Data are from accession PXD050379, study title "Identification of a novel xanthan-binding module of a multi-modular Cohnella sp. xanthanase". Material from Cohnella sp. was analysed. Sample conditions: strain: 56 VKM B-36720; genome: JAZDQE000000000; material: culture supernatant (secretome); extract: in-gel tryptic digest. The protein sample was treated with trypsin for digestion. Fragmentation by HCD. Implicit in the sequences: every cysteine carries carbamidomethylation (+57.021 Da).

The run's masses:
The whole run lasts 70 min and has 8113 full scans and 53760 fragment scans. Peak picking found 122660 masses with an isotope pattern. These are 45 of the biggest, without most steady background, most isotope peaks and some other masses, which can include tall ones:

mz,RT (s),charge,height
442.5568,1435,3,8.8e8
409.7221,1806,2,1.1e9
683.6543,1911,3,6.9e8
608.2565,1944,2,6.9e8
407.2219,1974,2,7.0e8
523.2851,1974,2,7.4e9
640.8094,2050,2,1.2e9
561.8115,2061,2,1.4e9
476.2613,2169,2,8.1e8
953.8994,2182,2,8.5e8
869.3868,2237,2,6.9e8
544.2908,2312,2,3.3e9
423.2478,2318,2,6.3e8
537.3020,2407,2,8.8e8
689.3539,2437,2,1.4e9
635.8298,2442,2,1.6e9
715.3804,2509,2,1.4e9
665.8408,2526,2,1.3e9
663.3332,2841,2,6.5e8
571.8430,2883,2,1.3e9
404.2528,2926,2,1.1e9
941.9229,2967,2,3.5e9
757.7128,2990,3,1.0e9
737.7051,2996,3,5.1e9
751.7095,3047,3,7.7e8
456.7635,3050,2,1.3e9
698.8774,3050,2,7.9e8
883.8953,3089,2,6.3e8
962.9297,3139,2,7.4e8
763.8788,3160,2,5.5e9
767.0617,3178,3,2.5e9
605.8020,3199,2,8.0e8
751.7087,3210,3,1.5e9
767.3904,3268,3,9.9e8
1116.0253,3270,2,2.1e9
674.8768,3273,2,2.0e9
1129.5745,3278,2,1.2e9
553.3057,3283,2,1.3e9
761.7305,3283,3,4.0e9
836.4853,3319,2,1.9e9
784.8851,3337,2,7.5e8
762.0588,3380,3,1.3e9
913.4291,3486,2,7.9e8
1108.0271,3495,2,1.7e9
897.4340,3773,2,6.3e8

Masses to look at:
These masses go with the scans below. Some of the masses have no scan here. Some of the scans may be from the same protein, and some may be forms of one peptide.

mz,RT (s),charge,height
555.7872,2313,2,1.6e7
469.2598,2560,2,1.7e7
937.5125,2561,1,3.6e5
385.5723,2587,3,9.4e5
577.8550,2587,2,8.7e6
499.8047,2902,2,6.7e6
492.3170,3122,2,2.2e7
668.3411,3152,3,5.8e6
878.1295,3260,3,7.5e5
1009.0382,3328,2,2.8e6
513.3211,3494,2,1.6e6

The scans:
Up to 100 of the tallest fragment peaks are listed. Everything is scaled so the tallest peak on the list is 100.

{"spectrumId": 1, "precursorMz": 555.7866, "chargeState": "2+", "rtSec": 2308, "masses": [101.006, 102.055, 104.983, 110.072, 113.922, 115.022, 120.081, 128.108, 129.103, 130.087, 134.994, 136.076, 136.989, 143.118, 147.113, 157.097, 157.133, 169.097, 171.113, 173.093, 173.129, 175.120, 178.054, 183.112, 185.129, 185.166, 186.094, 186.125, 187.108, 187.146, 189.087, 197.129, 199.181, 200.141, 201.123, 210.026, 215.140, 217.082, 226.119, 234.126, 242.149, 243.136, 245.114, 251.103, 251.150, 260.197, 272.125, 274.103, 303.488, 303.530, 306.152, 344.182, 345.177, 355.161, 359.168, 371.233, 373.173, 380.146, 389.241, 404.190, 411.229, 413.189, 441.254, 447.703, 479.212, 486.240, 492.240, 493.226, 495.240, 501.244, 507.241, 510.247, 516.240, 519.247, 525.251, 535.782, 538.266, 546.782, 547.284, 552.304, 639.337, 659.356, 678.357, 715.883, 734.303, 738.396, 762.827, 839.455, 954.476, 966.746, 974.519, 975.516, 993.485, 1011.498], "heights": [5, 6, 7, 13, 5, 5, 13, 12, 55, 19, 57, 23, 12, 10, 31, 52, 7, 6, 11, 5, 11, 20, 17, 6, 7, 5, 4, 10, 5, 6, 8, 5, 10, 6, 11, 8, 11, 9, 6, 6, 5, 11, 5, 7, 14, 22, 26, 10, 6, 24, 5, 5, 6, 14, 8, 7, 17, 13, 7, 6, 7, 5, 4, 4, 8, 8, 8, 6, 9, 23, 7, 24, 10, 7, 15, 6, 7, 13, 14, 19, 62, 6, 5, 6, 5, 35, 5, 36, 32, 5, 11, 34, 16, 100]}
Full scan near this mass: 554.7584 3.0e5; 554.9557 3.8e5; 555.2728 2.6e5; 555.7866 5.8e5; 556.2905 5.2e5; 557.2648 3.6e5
Explained peaks:
  147.113 y1 +K
  260.197 y2 +I
  389.241 y3 +E
  552.304 y4 +Y
  639.337 y5 +S
  839.455 y7 +TV
  954.476 y8 +D
  1011.498 y9 +G
  157.097 b2 +VG
  272.125 b3 +D
  373.173 b4 +T
  130.087 y1-NH3
  371.233 y3-H2O
  411.229 y7-H2O++
  993.485 y9-H2O
  355.161 b4-H2O
  129.103 a2
  345.177 a4
  546.782 parent-H2O++
  169.097 internal-VS-H2O
  173.129 internal-TV-CO
  183.112 internal-TV-H2O
  187.108 internal-VS
  189.087 internal-DT-CO
  201.123 internal-TV
  215.140 internal-EI-CO
  217.082 internal-DT
  243.136 internal-EI
  251.103 internal-SY
  274.103 internal-GDT
  380.146 internal-SYE
  479.212 internal-VSYE
  493.226 internal-SYEI
  102.055 immonium E
  136.076 immonium Y
  547.284 parent-H2O++ 13C
Proposed sequence: VGDTVSYEIK 0.99

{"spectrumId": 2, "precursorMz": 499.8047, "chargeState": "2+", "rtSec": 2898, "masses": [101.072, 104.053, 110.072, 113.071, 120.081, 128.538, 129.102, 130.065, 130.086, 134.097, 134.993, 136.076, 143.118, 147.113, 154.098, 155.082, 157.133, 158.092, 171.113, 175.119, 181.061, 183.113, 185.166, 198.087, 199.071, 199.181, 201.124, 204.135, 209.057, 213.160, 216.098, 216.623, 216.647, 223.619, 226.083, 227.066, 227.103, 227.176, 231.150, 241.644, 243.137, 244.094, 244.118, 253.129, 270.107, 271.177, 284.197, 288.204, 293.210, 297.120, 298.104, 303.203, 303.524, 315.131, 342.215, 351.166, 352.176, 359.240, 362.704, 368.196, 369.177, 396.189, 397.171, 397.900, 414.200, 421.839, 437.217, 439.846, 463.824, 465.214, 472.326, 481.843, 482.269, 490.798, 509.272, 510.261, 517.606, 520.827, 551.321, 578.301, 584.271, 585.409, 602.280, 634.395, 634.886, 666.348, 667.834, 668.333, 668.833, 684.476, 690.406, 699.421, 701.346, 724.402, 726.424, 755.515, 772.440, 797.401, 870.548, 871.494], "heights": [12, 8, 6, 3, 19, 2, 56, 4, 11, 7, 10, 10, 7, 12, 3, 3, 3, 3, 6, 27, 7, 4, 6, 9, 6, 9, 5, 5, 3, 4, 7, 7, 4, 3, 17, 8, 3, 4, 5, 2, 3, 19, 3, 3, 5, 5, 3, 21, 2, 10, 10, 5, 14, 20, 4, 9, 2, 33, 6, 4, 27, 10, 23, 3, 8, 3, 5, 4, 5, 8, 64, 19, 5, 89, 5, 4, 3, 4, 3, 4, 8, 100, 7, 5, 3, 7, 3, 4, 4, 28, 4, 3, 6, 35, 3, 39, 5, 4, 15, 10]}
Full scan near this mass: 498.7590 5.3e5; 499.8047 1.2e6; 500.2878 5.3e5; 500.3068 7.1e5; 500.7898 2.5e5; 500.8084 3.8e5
Explained peaks:
  175.119 y1 +R
  288.204 y2 +I
  359.240 y3 +A
  472.326 y4 +I
  585.409 y5 +I
  293.210 y5++
  684.476 y6 +V
  755.515 y7 +A
  870.548 y8 +D
  244.094 b2 +QD
  315.131 b3 +A
  414.200 b4 +V
  158.092 y1-NH3
  271.177 y2-NH3
  342.215 y3-NH3
  226.083 b2-H2O
  227.066 b2-NH3
  297.120 b3-H2O
  298.104 b3-NH3
  396.189 b4-H2O
  397.171 b4-NH3
  509.272 b5-H2O
  510.261 b5-NH3
  101.072 a1
  216.098 a2
  490.798 parent-H2O++
  143.118 internal-AV-CO
  171.113 internal-AV
  185.166 internal-VI-CO
  199.181 internal-II-CO
  213.160 internal-VI
  227.176 internal-II
  284.197 internal-AVI
Proposed sequence: QDAVIIAIR 0.99
Probably mixed in: KGEAESVMDTFVGK/3 at m/z 499.92, with y1 147.113, y2 204.135, y3 303.203, y5 551.321, b6 602.280, y6 666.348, b7 701.346

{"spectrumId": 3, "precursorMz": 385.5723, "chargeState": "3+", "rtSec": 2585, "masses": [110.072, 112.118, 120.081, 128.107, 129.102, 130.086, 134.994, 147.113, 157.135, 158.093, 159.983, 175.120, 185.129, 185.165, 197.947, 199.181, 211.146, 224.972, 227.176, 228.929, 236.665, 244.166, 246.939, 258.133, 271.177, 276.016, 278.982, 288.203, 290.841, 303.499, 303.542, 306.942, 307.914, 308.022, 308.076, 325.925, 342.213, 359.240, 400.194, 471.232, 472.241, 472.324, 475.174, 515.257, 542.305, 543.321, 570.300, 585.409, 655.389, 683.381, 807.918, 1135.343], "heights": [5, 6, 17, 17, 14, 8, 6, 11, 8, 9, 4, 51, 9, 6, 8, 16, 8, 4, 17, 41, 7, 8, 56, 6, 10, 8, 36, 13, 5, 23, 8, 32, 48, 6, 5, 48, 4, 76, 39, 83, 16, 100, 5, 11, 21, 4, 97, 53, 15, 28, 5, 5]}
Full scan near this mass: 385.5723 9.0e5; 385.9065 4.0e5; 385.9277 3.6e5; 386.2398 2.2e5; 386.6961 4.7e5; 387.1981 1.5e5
Relative to scan 2, this peptide measures about 156.10 Da heavier. The peaks in common include that scan's y1, y2, y3, y4 and y5. Shifted by that mass: scan 2's b2 to 400.194 (b3 here), b3 to 471.232 (b4 here), b4 to 570.300 (b5 here).
Explained peaks:
  175.120 y1 +R
  288.203 y2 +I
  359.240 y3 +A
  472.324 y4 +I
  236.665 y4++
  585.409 y5 +I
  400.194 b3 +RQD
  471.232 b4 +A
  570.300 b5 +V
  683.381 b6 +I
  158.093 y1-NH3
  271.177 y2-NH3
  342.213 y3-NH3
  542.305 a5
  655.389 a6
  157.135 internal-IA-CO
  185.129 internal-IA
  199.181 internal-II-CO
  227.176 internal-II
Proposed sequence: RQDAVIIAIR 0.99

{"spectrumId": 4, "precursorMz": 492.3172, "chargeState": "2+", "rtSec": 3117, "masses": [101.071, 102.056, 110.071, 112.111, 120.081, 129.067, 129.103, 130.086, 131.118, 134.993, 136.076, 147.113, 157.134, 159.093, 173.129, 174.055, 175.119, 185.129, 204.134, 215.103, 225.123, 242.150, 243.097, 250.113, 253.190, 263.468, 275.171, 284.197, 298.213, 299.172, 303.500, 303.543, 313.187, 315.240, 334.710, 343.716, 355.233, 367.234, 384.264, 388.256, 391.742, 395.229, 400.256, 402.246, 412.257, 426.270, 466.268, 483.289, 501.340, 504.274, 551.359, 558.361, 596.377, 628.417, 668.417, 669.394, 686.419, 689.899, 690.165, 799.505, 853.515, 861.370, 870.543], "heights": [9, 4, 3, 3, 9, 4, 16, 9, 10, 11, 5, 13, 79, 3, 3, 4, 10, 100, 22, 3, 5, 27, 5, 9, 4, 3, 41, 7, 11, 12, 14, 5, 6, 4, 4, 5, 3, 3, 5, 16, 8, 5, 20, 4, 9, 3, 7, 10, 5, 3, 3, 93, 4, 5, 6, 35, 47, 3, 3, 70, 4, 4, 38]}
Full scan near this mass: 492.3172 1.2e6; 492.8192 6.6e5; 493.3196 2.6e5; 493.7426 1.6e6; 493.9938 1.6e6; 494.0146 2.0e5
Explained peaks:
  147.113 y1 +K
  204.134 y2 +G
  275.171 y3 +A
  388.256 y4 +I
  501.340 y5 +L
  558.361 y6 +G
  686.419 y7 +Q
  343.716 y7++
  799.505 y8 +L
  400.256 y8++
  870.543 y9 +A
  185.129 b2 +LA
  298.213 b3 +L
  426.270 b4 +Q
  483.289 b5 +G
  596.377 b6 +L
  129.103 y1-H2O
  130.086 y1-NH3
  669.394 y7-NH3
  391.742 y8-NH3++
  853.515 y9-NH3
  466.268 b5-NH3
  157.134 a2
  129.067 internal-AG
  242.150 internal-LQ
  284.197 internal-GLI
  299.172 internal-LQG
  313.187 internal-ALQ
  355.233 internal-GLIA
  412.257 internal-LQGL
  101.071 immonium Q
Proposed sequence: LALQGLIAGK 0.99

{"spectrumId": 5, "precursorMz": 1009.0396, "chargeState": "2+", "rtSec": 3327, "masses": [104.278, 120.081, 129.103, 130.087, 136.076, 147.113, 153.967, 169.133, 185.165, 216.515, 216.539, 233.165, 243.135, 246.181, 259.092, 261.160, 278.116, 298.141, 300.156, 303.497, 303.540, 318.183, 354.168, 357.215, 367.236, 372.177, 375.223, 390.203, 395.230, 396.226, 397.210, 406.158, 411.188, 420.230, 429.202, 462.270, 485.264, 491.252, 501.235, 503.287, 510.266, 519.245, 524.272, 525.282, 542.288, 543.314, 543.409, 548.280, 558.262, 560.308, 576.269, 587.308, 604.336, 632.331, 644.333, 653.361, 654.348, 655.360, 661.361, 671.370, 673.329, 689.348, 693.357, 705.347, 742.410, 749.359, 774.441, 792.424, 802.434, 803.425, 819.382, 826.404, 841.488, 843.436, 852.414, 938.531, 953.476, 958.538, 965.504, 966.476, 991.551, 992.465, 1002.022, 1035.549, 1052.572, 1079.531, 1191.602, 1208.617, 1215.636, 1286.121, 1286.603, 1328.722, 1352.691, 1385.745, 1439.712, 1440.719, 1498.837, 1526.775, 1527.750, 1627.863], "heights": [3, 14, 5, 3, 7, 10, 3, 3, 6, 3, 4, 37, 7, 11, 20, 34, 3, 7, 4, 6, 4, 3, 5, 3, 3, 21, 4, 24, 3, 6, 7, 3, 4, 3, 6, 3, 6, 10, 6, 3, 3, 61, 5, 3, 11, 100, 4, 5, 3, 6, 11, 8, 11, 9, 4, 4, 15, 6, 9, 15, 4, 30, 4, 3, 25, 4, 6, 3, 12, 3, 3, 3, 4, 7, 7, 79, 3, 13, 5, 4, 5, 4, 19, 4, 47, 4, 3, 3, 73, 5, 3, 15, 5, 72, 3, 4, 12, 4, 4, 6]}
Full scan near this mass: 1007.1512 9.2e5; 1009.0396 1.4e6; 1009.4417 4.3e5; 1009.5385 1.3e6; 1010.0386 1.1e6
Explained peaks:
  147.113 y1 +K
  246.181 y2 +V
  375.223 y3 +E
  543.314 y5 +PA
  671.370 y6 +Q
  742.410 y7 +A
  938.531 y9 +PV
  1052.572 y10 +N
  1215.636 y11 +Y
  1328.722 y12 +I
  1385.745 y13 +G
  1498.837 y14 +I
  1627.863 y15 +E
  261.160 b2 +FI
  390.203 b3 +E
  519.245 b4 +E
  632.331 b5 +I
  689.348 b6 +G
  802.434 b7 +I
  965.504 b8 +Y
  1079.531 b9 +N
  129.103 y1-H2O
  130.087 y1-NH3
  357.215 y3-H2O
  653.361 y6-H2O
  654.348 y6-NH3
  1035.549 y10-NH3
  501.235 b4-H2O
  233.165 a2
  491.252 a4
  604.336 a5
  661.361 a6
  774.441 a7
  243.135 internal-IE
  259.092 internal-EE
  278.116 internal-YN
  298.141 internal-PAE
  300.156 internal-EIG
  354.168 internal-IEE-H2O
  372.177 internal-IEE
  396.226 internal-PVAQ
  397.210 internal-PAEV
  485.264 internal-IEEI
  120.081 immonium F
  136.076 immonium Y
Proposed sequence: FIEEIGIYNPVAQPAEVK 0.99

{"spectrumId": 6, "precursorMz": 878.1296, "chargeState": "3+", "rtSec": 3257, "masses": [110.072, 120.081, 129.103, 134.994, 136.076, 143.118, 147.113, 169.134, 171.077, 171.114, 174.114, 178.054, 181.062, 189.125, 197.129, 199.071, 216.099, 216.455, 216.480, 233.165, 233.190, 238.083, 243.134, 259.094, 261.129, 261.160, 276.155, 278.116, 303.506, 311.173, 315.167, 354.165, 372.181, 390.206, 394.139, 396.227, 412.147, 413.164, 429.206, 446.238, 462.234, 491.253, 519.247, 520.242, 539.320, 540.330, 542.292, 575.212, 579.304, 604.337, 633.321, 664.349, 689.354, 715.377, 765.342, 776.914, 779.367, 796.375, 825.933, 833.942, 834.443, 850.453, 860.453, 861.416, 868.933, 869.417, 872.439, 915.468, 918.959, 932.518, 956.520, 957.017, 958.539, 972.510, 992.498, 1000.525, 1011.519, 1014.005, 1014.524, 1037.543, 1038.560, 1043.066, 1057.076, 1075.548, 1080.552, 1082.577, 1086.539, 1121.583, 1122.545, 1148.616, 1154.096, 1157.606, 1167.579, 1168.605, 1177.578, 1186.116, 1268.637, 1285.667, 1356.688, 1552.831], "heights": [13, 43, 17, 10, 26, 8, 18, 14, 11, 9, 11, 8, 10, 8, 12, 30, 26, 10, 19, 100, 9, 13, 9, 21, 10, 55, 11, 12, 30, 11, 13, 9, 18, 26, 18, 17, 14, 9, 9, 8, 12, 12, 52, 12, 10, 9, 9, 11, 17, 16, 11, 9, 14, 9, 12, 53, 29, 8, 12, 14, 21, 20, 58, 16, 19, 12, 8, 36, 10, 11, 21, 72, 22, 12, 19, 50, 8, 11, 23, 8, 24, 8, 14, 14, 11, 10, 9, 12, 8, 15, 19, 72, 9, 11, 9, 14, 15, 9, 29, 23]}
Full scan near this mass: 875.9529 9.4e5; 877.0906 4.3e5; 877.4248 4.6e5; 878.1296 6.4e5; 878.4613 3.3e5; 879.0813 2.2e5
Explained peaks:
  147.113 y1 +K
  276.155 y2 +E
  633.321 y5 +IDE
  1157.606 y10
  579.304 y10++
  1285.667 y11 +Q
  1356.688 y12 +A
  1552.831 y14 +PV
  776.914 y14++
  833.942 y15++ +N
  915.468 y16++ +Y
  1000.525 y18++ +GI
  1057.076 y19++ +I
  1121.583 y20++ +E
  1186.116 y21++ +E
  261.160 b2 +FI
  390.206 b3 +E
  519.247 b4 +E
  689.354 b6 +IG
  129.103 y1-H2O
  1268.637 y11-NH3
  1177.578 y21-NH3++
  233.165 a2
  491.253 a4
  311.173 internal-NPV
  396.227 internal-PVAQ
  120.081 immonium F
  136.076 immonium Y
  834.443 y15++ 13C
Proposed sequence: FIEEIGIYNPVAQPAEVKIDEEK at M+1 0.99

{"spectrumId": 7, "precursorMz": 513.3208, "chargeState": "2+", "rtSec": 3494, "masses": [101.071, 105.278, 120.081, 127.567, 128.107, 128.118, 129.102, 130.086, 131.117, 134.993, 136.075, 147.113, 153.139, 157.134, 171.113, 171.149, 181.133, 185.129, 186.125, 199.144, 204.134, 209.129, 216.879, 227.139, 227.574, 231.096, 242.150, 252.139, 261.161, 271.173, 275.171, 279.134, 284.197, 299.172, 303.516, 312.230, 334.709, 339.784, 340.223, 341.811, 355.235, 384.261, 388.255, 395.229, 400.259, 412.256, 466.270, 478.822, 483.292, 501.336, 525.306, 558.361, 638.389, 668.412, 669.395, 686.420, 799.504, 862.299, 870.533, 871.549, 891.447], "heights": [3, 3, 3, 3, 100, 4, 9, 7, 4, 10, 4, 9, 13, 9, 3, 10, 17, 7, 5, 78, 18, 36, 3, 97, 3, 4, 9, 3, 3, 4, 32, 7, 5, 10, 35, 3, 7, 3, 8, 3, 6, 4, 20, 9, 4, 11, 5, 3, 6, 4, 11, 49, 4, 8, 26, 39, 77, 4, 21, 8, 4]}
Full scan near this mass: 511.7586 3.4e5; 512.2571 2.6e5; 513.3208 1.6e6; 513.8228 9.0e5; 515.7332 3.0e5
Relative to scan 4, this peptide measures about 42.01 Da heavier. Recurring here: that scan's y3, y4, y5, y6, y7, y8, y8++ and y9. Moved by the same mass: that scan's b2 to 227.139, b3 to 340.223, b5 to 525.306, b6 to 638.389.
Explained peaks:
  147.113 y1 +K
  204.134 y2 +G
  275.171 y3 +A
  388.255 y4 +I
  501.336 y5 +L
  558.361 y6 +G
  686.420 y7 +Q
  799.504 y8 +L
  400.259 y8++
  870.533 y9 +A
  227.139 b2 +[Acetyl]-LA
  340.223 b3 +L
  525.306 b5 +QG
  638.389 b6 +L
  129.102 y1-H2O
  130.086 y1-NH3
  186.125 y2-H2O
  271.173 y6-NH3++
  669.395 y7-NH3
  209.129 b2-H2O
  128.107 a1
  199.144 a2
  312.230 a3
  157.134 internal-AL-CO
  171.113 internal-GL
  185.129 internal-AL
  242.150 internal-LQ
  284.197 internal-GLI
  299.172 internal-LQG
  355.235 internal-GLIA
  412.256 internal-LQGL
  101.071 immonium Q
Proposed sequence: [Acetyl]-LALQGLIAGK 0.85

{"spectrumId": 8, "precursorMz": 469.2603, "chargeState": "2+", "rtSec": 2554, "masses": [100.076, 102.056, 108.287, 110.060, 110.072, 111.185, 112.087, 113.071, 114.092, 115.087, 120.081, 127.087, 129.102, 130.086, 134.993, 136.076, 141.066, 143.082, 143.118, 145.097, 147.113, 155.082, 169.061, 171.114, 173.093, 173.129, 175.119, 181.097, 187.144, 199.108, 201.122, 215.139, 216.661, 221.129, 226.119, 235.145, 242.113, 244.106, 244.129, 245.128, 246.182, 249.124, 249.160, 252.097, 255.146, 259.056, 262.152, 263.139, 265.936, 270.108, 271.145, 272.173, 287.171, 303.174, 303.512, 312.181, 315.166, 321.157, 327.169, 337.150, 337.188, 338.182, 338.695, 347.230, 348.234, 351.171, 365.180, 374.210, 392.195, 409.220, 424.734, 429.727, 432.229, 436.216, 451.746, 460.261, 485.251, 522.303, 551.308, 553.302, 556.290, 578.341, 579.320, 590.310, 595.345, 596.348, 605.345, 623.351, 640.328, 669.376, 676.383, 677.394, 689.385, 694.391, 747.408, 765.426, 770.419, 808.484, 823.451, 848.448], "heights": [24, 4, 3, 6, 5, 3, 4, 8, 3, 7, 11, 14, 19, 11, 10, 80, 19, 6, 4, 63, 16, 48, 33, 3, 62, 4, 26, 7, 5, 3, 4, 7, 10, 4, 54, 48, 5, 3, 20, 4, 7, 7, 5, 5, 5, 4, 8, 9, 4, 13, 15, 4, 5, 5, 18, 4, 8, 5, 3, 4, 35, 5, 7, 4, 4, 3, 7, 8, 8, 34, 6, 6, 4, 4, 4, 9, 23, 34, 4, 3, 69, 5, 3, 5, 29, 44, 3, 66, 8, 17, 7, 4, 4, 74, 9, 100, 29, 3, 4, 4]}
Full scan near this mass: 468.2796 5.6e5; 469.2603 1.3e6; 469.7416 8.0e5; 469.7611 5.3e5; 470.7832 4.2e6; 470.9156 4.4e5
Explained peaks:
  175.119 y1 +R
  262.152 y2 +S
  409.220 y3 +F
  522.303 y4 +L
  623.351 y5 +T
  312.181 y5++
  694.391 y6 +A
  765.426 y7 +A
  173.093 b2 +AT
  244.129 b3 +A
  315.166 b4 +A
  245.128 y2-NH3
  392.195 y3-NH3
  605.345 y5-H2O
  303.174 y5-H2O++
  676.383 y6-H2O
  338.695 y6-H2O++
  747.408 y7-H2O
  374.210 y7-H2O++
  424.734 y8-H2O++
  155.082 b2-H2O
  226.119 b3-H2O
  145.097 a2
  287.171 a4
  115.087 internal-AA-CO
  143.082 internal-AA
  187.144 internal-TL-CO
  215.139 internal-TL
  112.087 immonium R-NH3
  120.081 immonium F
Proposed sequence: ATAATLFSR 0.99

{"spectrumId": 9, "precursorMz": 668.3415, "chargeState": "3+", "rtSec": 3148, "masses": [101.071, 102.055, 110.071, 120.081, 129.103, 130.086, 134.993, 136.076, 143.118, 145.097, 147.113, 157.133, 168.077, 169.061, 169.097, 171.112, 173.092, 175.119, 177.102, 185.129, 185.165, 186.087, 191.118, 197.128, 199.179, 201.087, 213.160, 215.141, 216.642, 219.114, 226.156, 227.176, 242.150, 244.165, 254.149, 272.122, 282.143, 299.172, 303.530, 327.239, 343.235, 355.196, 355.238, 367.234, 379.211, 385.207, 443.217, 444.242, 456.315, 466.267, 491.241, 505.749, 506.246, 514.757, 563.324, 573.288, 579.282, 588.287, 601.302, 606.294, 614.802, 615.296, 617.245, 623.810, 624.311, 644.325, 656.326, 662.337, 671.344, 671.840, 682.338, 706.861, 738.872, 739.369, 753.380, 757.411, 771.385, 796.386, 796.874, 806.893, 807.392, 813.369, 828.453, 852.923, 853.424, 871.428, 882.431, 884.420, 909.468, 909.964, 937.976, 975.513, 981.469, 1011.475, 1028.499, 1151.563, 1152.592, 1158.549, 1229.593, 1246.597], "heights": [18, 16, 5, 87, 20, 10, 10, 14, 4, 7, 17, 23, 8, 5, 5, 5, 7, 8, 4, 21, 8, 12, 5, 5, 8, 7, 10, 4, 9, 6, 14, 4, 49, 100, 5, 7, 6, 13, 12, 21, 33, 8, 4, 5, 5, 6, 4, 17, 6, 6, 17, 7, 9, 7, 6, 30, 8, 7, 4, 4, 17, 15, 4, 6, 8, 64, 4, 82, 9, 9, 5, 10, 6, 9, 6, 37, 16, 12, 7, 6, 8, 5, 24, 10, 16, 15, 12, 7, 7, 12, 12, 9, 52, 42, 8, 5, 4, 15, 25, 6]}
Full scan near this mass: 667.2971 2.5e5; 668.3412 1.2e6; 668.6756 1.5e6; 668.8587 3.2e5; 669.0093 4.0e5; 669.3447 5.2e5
Explained peaks:
  147.113 y1 +K
  244.165 y2 +P
  444.242 y4 +AE
  573.288 y5 +E
  644.325 y6 +A
  757.411 y7 +L
  379.211 y7++
  828.453 y8 +A
  975.513 y9 +F
  1028.499 b9
  514.757 b9++
  588.287 b10++ +F
  1246.597 b11 +A
  623.810 b11++
  129.103 y1-H2O
  130.086 y1-NH3
  226.156 y2-H2O
  355.196 y3-H2O
  169.061 b2-H2O
  282.143 b3-H2O
  753.380 b7-NH3
  882.431 b8-NH3
  1011.475 b9-NH3
  505.749 b9-H2O++
  506.246 b9-NH3++
  1158.549 b10-NH3
  579.282 b10-H2O++
  1229.593 b11-NH3
  614.802 b11-H2O++
  615.296 b11-NH3++
  671.344 b12-H2O++
  671.840 b12-NH3++
  706.861 b13-H2O++
  771.385 b14-H2O++
  806.893 b15-H2O++
  807.392 b15-NH3++
  871.428 b16-H2O++
  102.055 a1
  662.337 parent-H2O+++
  143.118 internal-GL-CO
  157.133 internal-AL-CO
  171.112 internal-GL
  173.092 internal-AE-CO
  185.129 internal-AL
  191.118 internal-FA-CO
  199.179 internal-LL-CO
  201.087 internal-AE
  219.114 internal-FA
  227.176 internal-LL
  272.122 internal-AEA
  385.207 internal-ALAE
  120.081 immonium F
  624.311 b11++ 13C
Proposed sequence: EGLLSRNEEFALAEAEPK 0.90

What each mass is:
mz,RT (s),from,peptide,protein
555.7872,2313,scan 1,VGDTVSYEIK,S-layer homology domain-containing protein (A0ABT6TFD7)
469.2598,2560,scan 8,ATAATLFSR,S-layer homology domain-containing protein (A0ABT6TFD7)
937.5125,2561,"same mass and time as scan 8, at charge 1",ATAATLFSR,S-layer homology domain-containing protein (A0ABT6TFD7)
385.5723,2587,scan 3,RQDAVIIAIR,S-layer homology domain-containing protein (A0ABT6TFD7)
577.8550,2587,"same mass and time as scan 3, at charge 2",RQDAVIIAIR,S-layer homology domain-containing protein (A0ABT6TFD7)
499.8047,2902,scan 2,QDAVIIAIR,S-layer homology domain-containing protein (A0ABT6TFD7)
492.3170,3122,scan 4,LALQGLIAGK,S-layer homology domain-containing protein (A0ABT6TFD7)
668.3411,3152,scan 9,EGLLSRNEEFALAEAEPK,S-layer homology domain-containing protein (A0ABT6TFD7)
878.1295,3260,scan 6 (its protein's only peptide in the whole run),FIEEIGIYNPVAQPAEVKIDEEK at M+1,rpsP (rests on one peptide)
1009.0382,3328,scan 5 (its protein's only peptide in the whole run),FIEEIGIYNPVAQPAEVK,rpsP (rests on one peptide)
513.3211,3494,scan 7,[Acetyl]-LALQGLIAGK,S-layer homology domain-containing protein (A0ABT6TFD7)

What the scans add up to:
- Scans 1, 2, 3, 4, 7, 8 and 9: 6 peptides of S-layer homology domain-containing protein (KB449_11300, A0ABT6TFD7, Cohnella hashimotonis). These scans cover residues 55-64, 77-86, 122-139, 211-219 and 440-449 of its 902 residues.
- Scans 5 and 6: 2 peptides of Small ribosomal subunit protein bS16 (rpsP, A0ABT6THE4, Cohnella hashimotonis). These scans cover residues 33-55 of its 90 residues.